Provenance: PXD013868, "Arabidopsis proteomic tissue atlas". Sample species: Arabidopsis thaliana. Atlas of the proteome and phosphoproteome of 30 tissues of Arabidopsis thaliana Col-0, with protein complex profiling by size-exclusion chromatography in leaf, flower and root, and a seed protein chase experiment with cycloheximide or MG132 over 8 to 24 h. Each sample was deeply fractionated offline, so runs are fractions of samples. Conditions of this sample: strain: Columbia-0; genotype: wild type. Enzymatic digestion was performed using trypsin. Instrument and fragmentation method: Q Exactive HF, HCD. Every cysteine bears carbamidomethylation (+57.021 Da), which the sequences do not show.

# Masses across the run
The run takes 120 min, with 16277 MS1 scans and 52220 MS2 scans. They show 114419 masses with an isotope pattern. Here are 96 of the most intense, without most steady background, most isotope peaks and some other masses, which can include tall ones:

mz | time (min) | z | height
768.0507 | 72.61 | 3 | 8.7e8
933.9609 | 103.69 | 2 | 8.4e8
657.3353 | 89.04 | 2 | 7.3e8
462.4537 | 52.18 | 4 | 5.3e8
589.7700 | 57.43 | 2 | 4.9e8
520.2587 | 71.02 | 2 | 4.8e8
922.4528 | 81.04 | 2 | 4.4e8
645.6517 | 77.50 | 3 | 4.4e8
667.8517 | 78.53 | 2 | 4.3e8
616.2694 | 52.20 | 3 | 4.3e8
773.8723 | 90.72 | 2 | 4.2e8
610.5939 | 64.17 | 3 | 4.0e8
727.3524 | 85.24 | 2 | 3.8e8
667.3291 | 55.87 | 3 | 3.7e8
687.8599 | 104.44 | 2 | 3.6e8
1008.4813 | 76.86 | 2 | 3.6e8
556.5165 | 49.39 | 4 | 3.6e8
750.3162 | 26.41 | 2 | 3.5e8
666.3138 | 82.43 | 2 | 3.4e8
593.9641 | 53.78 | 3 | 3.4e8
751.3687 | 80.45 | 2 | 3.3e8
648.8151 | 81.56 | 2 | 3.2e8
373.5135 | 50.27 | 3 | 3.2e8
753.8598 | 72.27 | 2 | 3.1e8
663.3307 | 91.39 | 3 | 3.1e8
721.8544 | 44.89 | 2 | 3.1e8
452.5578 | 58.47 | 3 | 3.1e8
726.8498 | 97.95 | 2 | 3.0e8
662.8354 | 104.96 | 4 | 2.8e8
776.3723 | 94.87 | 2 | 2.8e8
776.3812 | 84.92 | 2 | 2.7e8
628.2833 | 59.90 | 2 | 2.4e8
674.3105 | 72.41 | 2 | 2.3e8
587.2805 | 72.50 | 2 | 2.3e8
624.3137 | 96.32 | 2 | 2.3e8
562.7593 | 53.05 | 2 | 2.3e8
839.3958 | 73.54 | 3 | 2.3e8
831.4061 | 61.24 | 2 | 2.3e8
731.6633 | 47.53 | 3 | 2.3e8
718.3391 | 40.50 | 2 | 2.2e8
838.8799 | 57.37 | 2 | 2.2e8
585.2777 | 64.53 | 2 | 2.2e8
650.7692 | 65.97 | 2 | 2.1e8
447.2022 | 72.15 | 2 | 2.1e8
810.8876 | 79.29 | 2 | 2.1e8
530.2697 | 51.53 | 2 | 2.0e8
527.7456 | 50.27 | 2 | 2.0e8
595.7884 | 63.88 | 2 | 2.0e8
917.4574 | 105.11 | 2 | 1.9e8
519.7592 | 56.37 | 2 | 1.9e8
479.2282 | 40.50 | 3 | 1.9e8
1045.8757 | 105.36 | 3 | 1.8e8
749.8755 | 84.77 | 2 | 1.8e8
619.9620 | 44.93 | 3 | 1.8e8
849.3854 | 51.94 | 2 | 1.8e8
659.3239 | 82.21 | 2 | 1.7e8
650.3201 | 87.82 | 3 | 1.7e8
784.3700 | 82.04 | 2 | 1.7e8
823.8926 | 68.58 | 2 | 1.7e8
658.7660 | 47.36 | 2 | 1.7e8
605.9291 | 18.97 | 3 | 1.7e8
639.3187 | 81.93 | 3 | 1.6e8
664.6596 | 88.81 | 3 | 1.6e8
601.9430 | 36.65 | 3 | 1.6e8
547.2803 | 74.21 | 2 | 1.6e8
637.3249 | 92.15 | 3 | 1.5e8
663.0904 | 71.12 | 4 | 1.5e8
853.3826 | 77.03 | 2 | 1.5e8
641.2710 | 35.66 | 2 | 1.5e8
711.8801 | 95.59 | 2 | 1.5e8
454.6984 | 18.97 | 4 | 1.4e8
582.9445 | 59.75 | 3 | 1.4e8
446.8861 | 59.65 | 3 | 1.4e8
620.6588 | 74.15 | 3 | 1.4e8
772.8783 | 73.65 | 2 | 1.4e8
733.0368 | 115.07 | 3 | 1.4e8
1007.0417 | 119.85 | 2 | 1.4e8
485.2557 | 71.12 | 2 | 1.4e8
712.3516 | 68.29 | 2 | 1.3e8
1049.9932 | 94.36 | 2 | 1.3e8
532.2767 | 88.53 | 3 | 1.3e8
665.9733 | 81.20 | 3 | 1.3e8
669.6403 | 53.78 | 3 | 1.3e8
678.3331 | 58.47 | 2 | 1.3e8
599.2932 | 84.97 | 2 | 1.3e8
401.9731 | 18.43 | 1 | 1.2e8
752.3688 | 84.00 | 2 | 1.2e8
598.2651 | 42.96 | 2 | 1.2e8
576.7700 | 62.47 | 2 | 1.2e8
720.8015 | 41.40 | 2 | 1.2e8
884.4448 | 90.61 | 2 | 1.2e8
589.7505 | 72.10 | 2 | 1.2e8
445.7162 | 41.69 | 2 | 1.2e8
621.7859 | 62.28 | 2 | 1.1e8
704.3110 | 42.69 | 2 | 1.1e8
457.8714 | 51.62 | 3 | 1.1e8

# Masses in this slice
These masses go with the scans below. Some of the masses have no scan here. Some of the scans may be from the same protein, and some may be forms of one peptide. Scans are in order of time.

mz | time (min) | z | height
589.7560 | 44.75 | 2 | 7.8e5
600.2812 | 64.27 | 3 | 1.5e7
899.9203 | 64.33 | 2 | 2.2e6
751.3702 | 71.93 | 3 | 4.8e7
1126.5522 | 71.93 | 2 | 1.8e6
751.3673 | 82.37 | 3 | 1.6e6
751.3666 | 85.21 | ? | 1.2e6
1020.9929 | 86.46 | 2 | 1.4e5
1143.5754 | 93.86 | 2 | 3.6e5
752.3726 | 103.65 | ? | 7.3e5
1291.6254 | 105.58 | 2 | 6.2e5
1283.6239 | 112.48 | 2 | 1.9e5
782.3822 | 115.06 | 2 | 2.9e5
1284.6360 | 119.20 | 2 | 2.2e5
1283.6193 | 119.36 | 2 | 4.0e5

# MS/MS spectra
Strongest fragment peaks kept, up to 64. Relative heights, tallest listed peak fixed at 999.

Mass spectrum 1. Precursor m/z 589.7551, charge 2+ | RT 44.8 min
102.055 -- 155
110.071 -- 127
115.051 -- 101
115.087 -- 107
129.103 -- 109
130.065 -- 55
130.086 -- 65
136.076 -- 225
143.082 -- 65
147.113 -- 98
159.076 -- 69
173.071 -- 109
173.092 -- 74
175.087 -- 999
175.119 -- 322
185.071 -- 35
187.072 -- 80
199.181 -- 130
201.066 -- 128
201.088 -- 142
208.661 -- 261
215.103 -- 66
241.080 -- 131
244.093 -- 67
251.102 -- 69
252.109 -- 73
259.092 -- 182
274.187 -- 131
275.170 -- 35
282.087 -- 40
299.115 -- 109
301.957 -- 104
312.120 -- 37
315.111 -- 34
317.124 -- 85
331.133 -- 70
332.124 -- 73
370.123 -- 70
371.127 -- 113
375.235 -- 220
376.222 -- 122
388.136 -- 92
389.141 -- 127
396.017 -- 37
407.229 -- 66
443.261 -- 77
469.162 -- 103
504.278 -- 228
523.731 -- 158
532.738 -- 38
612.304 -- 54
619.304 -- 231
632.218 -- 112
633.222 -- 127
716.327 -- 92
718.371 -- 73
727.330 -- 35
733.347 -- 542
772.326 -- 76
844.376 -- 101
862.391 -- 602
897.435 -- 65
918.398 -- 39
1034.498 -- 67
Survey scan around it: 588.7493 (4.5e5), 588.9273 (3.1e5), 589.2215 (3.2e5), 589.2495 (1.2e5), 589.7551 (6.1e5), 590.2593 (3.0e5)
Ranking:
#1 GGW(ox)ENDETVR (confidence 0.90)
Peak annotations: 175.119 is y1, 274.187 is y2, 375.235 is y3, 504.278 is y4, 619.304 is y5, 733.347 is y6, 862.391 is y7, 532.738 is y8 2+, 115.051 is b2, 317.124 is b3, 716.327 is y6-NH3, 844.376 is y7-H2O, 523.731 is y8-H2O 2+, 299.115 is b3-H2O, 102.055 is Imm-E

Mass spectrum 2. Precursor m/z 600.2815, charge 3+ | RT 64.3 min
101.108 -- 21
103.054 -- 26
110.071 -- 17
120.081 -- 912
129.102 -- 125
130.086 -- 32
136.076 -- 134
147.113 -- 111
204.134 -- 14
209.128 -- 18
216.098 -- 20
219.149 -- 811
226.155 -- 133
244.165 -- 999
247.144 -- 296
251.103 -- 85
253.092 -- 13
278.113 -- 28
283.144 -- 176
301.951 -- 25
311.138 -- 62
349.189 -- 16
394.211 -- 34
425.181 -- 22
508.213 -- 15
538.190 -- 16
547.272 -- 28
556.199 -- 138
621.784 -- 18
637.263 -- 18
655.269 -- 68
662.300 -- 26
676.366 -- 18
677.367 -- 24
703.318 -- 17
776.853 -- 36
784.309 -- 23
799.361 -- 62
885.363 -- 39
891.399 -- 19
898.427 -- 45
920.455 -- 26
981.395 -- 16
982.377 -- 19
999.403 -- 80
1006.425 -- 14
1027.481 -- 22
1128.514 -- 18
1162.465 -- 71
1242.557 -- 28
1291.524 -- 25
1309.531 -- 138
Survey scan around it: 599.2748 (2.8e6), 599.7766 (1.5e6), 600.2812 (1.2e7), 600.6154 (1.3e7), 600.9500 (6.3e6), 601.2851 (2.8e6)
Ranking:
#1 FVFYNTEVHDTSDPK (confidence 0.99)
Peak annotations: 147.113 is y1, 244.165 is y2, 547.272 is y5, 662.300 is y6, 799.361 is y7, 898.427 is y8, 1027.481 is y9, 1128.514 is y10, 1242.557 is y11, 621.784 is y11 2+, 703.318 is y12 2+, 776.853 is y13 2+, 247.144 is b2, 394.211 is b3, 129.102 is y1-H2O, 130.086 is y1-NH3, 226.155 is y2-H2O, 219.149 is a2, 216.098 is int NT, 253.092 is int HD, 278.113 is int YN, 283.144 is int FY-CO, 311.138 is int FY, 425.181 is int FYN, 101.108 is Imm-K, 110.071 is Imm-H, 120.081 is Imm-F, 136.076 is Imm-Y

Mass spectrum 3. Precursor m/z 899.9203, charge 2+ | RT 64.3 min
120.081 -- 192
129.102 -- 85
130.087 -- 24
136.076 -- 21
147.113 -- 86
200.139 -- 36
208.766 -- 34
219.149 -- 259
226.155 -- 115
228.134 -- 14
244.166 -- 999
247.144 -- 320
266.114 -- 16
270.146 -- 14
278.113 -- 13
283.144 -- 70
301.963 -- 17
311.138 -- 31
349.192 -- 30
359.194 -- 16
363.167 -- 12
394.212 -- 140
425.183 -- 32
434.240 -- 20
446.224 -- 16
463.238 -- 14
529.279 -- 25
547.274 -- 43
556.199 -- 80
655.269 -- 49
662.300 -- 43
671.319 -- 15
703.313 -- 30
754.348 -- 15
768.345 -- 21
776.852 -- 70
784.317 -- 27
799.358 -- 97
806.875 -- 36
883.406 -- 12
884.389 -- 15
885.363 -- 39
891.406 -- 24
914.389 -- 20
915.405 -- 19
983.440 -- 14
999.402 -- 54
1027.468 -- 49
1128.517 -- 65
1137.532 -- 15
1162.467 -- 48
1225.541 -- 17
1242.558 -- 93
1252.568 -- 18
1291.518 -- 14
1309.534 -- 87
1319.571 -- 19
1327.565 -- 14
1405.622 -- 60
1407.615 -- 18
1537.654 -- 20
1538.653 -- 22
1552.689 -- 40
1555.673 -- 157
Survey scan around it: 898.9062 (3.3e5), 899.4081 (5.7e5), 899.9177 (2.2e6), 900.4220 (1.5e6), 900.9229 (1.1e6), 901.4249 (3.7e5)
Same neutral mass as scan 2, in a different charge state and at about the same time. Recurring here: that scan's y5, y6, y7, y9, y10, y11, y12 2+ and y13 2+.
Ranking:
#1 FVFYNTEVHDTSDPK (confidence 0.99)
Peak annotations: 147.113 is y1, 244.166 is y2, 359.194 is y3, 446.224 is y4, 547.274 is y5, 662.300 is y6, 799.358 is y7, 1027.468 is y9, 1128.517 is y10, 1242.558 is y11, 1405.622 is y12, 703.313 is y12 2+, 1552.689 is y13, 776.852 is y13 2+, 247.144 is b2, 394.212 is b3, 671.319 is b5, 1137.532 is b9, 1252.568 is b10, 1555.673 is b13, 129.102 is y1-H2O, 130.087 is y1-NH3, 226.155 is y2-H2O, 1225.541 is y11-NH3, 883.406 is b7-H2O, 884.389 is b7-NH3, 1537.654 is b13-H2O, 1538.653 is b13-NH3, 219.149 is a2, 891.406 is parent-NH3 2+, 278.113 is int YN, 283.144 is int FY-CO, 311.138 is int FY, 425.183 is int FYN, 120.081 is Imm-F, 136.076 is Imm-Y

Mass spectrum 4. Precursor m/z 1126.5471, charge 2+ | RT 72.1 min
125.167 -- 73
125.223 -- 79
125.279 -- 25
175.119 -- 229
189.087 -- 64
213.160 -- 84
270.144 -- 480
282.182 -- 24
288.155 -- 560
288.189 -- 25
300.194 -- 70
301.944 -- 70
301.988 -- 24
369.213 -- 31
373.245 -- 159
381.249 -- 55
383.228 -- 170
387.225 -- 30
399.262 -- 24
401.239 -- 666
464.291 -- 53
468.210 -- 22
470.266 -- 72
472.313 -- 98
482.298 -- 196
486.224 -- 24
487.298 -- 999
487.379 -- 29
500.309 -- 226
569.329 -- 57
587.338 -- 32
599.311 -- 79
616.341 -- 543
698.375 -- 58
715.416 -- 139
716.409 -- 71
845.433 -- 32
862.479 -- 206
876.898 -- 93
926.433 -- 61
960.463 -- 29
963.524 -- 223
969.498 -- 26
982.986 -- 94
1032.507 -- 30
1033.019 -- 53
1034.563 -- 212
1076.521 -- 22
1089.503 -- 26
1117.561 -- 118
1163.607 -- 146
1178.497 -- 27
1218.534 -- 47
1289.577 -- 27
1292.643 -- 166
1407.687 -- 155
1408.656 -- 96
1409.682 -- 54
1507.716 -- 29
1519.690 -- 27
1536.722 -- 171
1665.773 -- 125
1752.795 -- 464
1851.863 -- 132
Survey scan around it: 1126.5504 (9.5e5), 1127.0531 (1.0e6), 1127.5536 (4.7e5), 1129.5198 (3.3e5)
Ranking:
#1 TSVLVSEEDEEATFVEPSKR (confidence 0.99)
Peak annotations: 175.119 is y1, 487.298 is y4, 616.341 is y5, 715.416 is y6, 862.479 is y7, 963.524 is y8, 1034.563 is y9, 1163.607 is y10, 1292.643 is y11, 1407.687 is y12, 1536.722 is y13, 1665.773 is y14, 1752.795 is y15, 876.898 is y15 2+, 1851.863 is y16, 926.433 is y16 2+, 982.986 is y17 2+, 1032.507 is y18 2+, 189.087 is b2, 288.155 is b3, 401.239 is b4, 500.309 is b5, 587.338 is b6, 845.433 is b8, 960.463 is b9, 1089.503 is b10, 1218.534 is b11, 1289.577 is b12, 470.266 is y4-NH3, 599.311 is y5-NH3, 270.144 is b3-H2O, 383.228 is b4-H2O, 482.298 is b5-H2O, 569.329 is b6-H2O, 698.375 is b7-H2O, 1519.690 is b14-H2O, 373.245 is a4, 472.313 is a5, 213.160 is int VL, 282.182 is int SVL-H2O, 300.194 is int SVL, 399.262 is int SVLV

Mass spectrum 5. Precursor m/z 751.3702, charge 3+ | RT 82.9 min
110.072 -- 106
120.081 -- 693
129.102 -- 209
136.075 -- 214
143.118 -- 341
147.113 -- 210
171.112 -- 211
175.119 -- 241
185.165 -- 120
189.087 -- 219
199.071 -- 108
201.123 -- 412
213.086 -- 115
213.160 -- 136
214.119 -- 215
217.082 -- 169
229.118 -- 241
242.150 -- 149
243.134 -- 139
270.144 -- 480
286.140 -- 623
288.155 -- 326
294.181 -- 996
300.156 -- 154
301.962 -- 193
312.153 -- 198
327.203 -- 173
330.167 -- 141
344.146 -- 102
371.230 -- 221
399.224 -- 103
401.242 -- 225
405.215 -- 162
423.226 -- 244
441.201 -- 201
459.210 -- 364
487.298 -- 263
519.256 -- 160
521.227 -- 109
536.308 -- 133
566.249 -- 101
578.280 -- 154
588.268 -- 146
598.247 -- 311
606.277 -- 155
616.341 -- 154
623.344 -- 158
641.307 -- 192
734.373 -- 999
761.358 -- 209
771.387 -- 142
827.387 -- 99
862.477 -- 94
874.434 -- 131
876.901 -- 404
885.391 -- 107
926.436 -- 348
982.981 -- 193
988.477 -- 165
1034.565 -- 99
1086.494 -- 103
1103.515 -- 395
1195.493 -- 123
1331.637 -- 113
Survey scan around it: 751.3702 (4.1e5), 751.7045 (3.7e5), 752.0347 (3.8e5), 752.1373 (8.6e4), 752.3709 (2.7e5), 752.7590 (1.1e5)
Same neutral mass as scan 4, at another charge, but 11 min later. Recurring here: scan 4's y1, y4, y5, y7, y9, y15 2+, y16 2+ and y17 2+.
Ranking:
#1 TSVLVSEEDEEATFVEPSKR (confidence 0.90)
Peak annotations: 175.119 is y1, 487.298 is y4, 616.341 is y5, 862.477 is y7, 1034.565 is y9, 876.901 is y15 2+, 926.436 is y16 2+, 982.981 is y17 2+, 189.087 is b2, 288.155 is b3, 401.242 is b4, 423.226 is y7-NH3 2+, 270.144 is b3-H2O, 120.081 is Imm-F

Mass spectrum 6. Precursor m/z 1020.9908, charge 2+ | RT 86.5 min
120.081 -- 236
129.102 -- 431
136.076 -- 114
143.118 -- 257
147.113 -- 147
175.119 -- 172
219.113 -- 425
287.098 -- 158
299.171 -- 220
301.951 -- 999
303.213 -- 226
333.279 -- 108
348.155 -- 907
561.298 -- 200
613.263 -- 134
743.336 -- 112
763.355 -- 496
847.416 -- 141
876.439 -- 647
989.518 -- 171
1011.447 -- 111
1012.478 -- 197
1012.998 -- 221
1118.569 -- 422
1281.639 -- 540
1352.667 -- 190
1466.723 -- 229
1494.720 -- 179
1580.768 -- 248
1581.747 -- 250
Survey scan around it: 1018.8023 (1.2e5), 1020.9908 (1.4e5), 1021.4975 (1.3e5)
Ranking:
#1 FAEINNAYEILSDEEKR (confidence 0.90)
Peak annotations: 175.119 is y1, 303.213 is y2, 561.298 is y4, 763.355 is y6, 876.439 is y7, 989.518 is y8, 1118.569 is y9, 1281.639 is y10, 1352.667 is y11, 1466.723 is y12, 1580.768 is y13, 847.416 is y14 2+, 219.113 is b2, 348.155 is b3, 743.336 is b7-NH3, 1012.478 is parent-NH3 2+, 120.081 is Imm-F, 136.076 is Imm-Y

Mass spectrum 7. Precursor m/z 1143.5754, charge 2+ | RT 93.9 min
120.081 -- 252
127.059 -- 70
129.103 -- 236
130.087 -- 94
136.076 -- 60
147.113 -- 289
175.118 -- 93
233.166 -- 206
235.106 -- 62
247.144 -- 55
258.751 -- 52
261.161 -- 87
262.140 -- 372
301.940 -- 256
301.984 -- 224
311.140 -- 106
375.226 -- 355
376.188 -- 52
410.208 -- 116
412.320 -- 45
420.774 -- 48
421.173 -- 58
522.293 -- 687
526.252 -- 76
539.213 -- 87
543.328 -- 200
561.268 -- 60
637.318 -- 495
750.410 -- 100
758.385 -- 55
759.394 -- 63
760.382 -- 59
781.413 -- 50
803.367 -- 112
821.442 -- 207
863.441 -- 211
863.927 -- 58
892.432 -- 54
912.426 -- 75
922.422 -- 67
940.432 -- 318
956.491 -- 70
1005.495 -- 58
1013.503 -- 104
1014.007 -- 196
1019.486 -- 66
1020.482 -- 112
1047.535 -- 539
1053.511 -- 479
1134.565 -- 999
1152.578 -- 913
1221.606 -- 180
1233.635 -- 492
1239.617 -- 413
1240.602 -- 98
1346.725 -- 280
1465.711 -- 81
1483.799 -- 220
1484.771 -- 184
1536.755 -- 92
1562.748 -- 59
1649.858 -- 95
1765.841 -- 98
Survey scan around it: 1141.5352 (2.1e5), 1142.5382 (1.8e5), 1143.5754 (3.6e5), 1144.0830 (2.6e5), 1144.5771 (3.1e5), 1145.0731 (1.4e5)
Ranking:
#1 FINADNQHLVSPEAIDFLDK (confidence 0.99)
Peak annotations: 147.113 is y1, 262.140 is y2, 375.226 is y3, 522.293 is y4, 637.318 is y5, 750.410 is y6, 821.442 is y7, 1047.535 is y9, 1134.565 is y10, 1233.635 is y11, 1346.725 is y12, 1483.799 is y13, 863.441 is y15 2+, 956.491 is y17 2+, 1013.503 is y18 2+, 261.161 is b2, 561.268 is b5, 803.367 is b7, 940.432 is b8, 1053.511 is b9, 1152.578 is b10, 1239.617 is b11, 1465.711 is b13, 1536.755 is b14, 1649.858 is b15, 129.103 is y1-H2O, 130.087 is y1-NH3, 922.422 is b8-H2O, 1221.606 is b11-H2O, 233.166 is a2, 376.188 is int IDF, 526.252 is int PEAID, 120.081 is Imm-F, 1014.007 is y18 2+ 13C

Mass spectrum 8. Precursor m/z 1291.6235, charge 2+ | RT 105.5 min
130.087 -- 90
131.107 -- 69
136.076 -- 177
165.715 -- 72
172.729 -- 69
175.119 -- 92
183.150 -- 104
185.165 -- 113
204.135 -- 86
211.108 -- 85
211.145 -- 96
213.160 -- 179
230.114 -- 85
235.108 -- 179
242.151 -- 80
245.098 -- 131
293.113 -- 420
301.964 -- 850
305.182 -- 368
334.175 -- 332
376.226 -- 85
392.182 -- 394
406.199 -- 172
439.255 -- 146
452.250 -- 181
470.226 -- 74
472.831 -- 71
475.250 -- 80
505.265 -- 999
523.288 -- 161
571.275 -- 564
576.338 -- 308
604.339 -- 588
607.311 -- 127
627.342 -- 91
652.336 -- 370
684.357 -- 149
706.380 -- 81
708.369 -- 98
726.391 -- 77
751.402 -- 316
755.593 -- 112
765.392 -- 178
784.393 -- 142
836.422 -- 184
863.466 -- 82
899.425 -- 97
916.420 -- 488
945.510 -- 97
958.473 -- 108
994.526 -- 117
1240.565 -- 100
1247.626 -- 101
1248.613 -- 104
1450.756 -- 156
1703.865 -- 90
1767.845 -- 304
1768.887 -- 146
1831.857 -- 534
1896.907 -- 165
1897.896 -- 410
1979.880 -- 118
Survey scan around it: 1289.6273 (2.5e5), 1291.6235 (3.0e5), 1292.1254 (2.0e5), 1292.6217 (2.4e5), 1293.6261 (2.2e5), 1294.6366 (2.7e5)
Ranking:
#1 VLYEVFPM(ox)SFLM(ox)EQAGGQAFTGK (confidence 0.99)
Peak annotations: 204.135 is y2, 305.182 is y3, 452.250 is y4, 523.288 is y5, 708.369 is y7, 765.392 is y8, 836.422 is y9, 1240.565 is y12, 1831.857 is y17, 916.420 is y17 2+, 213.160 is b2, 376.226 is b3, 505.265 is b4, 604.339 is b5, 751.402 is b6, 130.087 is y1-NH3, 1767.845 is y17-CH4SO, 185.165 is a2, 576.338 is a5, 392.182 is int YEV, 406.199 is int LYE, 136.076 is Imm-Y

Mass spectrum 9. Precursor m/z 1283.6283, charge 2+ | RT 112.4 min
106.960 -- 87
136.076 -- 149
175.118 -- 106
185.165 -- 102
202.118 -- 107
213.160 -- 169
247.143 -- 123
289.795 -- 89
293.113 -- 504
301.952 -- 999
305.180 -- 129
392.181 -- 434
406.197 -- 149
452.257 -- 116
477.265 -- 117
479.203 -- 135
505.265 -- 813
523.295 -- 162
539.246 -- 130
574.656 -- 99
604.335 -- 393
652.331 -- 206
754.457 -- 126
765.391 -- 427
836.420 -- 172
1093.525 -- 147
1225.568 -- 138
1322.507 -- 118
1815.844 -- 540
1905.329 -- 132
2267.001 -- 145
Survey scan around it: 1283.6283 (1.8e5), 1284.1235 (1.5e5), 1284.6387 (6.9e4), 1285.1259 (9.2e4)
Against scan 8, the neutral mass is about 15.99 Da lighter. Shared peaks include that scan's b2, b4, b5, y3, y4, y5, y8 and y9. Moved by the same mass: scan 8's y17 to 1815.844.
Ranking:
#1 VLYEVFPMSFLM(ox)EQAGGQAFTGK (confidence 0.60)
#2 VLYEVFPM(ox)SFLMEQAGGQAFTGK (confidence 0.30)
Positional isomers that this scan does not fully resolve.
Peak annotations (top candidate): 305.180 is y3, 452.257 is y4, 523.295 is y5, 765.391 is y8, 836.420 is y9, 1093.525 is y11, 1815.844 is y17, 213.160 is b2, 505.265 is b4, 604.335 is b5, 1225.568 is y22-NH3 2+, 185.165 is a2, 247.143 is int VF, 293.113 is int YE, 392.181 is int YEV, 406.197 is int LYE, 136.076 is Imm-Y

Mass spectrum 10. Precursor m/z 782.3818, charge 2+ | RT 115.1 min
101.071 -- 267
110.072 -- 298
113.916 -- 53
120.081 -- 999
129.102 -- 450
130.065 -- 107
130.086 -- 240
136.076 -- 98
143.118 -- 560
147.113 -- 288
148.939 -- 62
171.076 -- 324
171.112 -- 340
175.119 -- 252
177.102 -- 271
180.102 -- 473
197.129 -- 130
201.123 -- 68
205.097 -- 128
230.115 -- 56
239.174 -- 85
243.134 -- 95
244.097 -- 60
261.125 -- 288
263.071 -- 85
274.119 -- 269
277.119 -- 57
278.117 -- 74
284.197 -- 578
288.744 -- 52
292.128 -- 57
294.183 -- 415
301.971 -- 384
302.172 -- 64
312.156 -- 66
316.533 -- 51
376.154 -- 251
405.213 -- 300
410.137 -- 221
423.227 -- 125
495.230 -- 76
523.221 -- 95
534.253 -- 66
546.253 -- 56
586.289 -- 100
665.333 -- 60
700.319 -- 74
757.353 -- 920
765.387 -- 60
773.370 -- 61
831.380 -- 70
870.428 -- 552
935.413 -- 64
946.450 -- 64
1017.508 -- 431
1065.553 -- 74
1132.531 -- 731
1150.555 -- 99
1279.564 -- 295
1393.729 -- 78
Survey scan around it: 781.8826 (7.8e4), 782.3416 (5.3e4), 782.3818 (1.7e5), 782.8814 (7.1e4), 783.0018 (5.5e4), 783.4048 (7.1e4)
Ranking:
#1 GILM(ox)DFLGNYEFK picked at isotope +1 (confidence 0.99)
Peak annotations: 147.113 is y1, 294.183 is y2, 423.227 is y3, 586.289 is y4, 700.319 is y5, 757.353 is y6, 870.428 is y7, 1017.508 is y8, 1132.531 is y9, 1279.564 is y10, 171.112 is b2, 284.197 is b3, 546.253 is b5, 129.102 is y1-H2O, 130.086 is y1-NH3, 405.213 is y3-H2O, 143.118 is a2, 773.370 is parent-NH3 2+, 261.125 is int LM(ox), 263.071 is int M(ox)D, 277.119 is int EF, 376.154 is int LM(ox)D, 410.137 is int M(ox)DF, 523.221 is int LM(ox)DF, 120.081 is Imm-F, 136.076 is Imm-Y

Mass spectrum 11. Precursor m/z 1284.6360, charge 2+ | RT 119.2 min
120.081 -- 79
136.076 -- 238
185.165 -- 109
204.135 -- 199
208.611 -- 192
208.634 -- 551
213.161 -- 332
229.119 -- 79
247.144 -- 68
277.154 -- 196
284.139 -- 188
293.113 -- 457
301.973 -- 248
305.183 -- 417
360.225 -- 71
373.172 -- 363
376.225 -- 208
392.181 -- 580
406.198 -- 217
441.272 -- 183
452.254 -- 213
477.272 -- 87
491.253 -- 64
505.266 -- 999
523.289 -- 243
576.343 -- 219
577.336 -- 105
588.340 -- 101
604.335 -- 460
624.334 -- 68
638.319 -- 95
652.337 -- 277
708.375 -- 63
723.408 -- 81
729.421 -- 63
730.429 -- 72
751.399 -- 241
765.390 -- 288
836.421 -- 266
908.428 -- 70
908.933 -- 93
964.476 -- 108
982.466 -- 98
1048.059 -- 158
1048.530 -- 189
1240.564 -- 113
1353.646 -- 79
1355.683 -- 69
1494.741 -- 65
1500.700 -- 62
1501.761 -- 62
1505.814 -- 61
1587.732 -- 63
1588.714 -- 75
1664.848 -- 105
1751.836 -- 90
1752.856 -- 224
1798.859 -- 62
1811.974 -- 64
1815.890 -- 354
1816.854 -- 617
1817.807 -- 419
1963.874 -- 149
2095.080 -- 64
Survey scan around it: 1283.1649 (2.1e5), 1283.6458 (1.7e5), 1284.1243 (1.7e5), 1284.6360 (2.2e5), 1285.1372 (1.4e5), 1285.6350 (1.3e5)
Ranking:
#1 VLYEVFPMSFLM(ox)EQAGGQAFTGK picked at isotope +2 (confidence 0.90)
Peak annotations: 204.135 is y2, 305.183 is y3, 452.254 is y4, 523.289 is y5, 708.375 is y7, 765.390 is y8, 836.421 is y9, 964.476 is y10, 1240.564 is y12, 1353.646 is y13, 1500.700 is y14, 1587.732 is y15, 908.428 is y17 2+, 213.161 is b2, 376.225 is b3, 505.266 is b4, 604.335 is b5, 751.399 is b6, 1751.836 is y17-CH4SO, 1048.530 is b9-H2O, 185.165 is a2, 477.272 is a4, 576.343 is a5, 723.408 is a6, 229.119 is int EV, 247.144 is int VF, 277.154 is int LY, 293.113 is int YE, 392.181 is int YEV, 406.198 is int LYE, 120.081 is Imm-F, 136.076 is Imm-Y, 908.933 is y17 2+ 13C

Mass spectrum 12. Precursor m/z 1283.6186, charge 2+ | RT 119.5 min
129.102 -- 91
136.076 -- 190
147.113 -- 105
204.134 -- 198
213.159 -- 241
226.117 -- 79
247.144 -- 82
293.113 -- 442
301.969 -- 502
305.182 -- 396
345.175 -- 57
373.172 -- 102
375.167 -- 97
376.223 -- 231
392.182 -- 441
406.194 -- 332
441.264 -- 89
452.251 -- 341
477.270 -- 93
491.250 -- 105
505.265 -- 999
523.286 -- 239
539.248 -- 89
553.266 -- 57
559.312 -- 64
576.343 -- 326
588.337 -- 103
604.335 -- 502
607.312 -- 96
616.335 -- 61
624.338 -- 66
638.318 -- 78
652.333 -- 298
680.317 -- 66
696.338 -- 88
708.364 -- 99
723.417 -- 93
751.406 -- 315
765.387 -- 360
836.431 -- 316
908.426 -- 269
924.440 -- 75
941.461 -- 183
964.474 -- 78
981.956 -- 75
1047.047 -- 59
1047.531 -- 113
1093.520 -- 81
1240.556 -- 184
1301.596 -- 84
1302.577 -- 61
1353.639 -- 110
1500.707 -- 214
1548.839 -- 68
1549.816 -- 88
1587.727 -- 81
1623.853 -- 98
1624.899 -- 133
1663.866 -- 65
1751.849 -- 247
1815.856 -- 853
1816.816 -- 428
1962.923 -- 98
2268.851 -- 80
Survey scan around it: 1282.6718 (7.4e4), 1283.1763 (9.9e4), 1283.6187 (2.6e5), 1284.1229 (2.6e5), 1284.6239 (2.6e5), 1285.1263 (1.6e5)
Compared with scan 8, this peptide measures about 16.01 Da lighter. Recurring here: that scan's y2, y3, y4, y5, y7, y8, y9 and y12. Moved by the same mass, divided by the ion's charge: that scan's y17 to 1815.856, y17 2+ to 908.426.
Ranking:
#1 VLYEVFPMSFLM(ox)EQAGGQAFTGK (confidence 0.99)
Peak annotations: 147.113 is y1, 204.134 is y2, 305.182 is y3, 452.251 is y4, 523.286 is y5, 708.364 is y7, 765.387 is y8, 836.431 is y9, 964.474 is y10, 1093.520 is y11, 1240.556 is y12, 1353.639 is y13, 1500.707 is y14, 1587.727 is y15, 1815.856 is y17, 908.426 is y17 2+, 1962.923 is y18, 981.956 is y18 2+, 213.159 is b2, 376.223 is b3, 505.265 is b4, 604.335 is b5, 751.406 is b6, 129.102 is y1-H2O, 1751.849 is y17-CH4SO, 477.270 is a4, 247.144 is int VF, 293.113 is int YE, 392.182 is int YEV, 406.194 is int LYE, 539.248 is int YEVF, 136.076 is Imm-Y

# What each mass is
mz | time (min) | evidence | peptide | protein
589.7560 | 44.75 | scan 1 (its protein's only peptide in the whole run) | GGW(ox)ENDETVR | NUDT16 (rests on one peptide)
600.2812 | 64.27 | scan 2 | FVFYNTEVHDTSDPK | ERDJ3A
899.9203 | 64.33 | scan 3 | FVFYNTEVHDTSDPK | ERDJ3A
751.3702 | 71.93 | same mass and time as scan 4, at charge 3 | TSVLVSEEDEEATFVEPSKR | CYFBP
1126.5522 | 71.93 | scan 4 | TSVLVSEEDEEATFVEPSKR | CYFBP
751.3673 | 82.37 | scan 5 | TSVLVSEEDEEATFVEPSKR | CYFBP
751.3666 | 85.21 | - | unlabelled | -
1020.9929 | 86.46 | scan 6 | FAEINNAYEILSDEEKR | ERDJ3A
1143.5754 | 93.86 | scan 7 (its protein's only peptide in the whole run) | FINADNQHLVSPEAIDFLDK | CKA1 (or a close relative) (rests on one peptide)
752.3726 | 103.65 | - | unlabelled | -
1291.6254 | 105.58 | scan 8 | VLYEVFPM(ox)SFLM(ox)EQAGGQAFTGK | CYFBP
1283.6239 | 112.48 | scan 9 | VLYEVFPMSFLM(ox)EQAGGQAFTGK (site uncertain) | CYFBP
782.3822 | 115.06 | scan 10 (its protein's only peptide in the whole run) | GILM(ox)DFLGNYEFK picked at isotope +1 | NUDT16 (rests on one peptide)
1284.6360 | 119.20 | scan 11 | VLYEVFPMSFLM(ox)EQAGGQAFTGK picked at isotope +2 | CYFBP
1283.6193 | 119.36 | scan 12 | VLYEVFPMSFLM(ox)EQAGGQAFTGK | CYFBP

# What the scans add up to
- Scans 1 and 10: 2 peptides of Nudix hydrolase 16, mitochondrial (NUDT16, Q9LHK1). These scans cover residues 63-72 and 87-99 of its 180 residues.
- Scans 2, 3 and 6: 2 peptides of DnaJ protein ERDJ3A (ERDJ3A, Q9SR96). These scans cover residues 68-84 and 352-366 of its 572 residues.
- Scans 4, 5, 8, 9, 11 and 12: 2 peptides of Fructose-1,6-bisphosphatase, cytosolic (CYFBP, Q9MA79). These scans cover residues 94-113 and 280-302 of its 341 residues.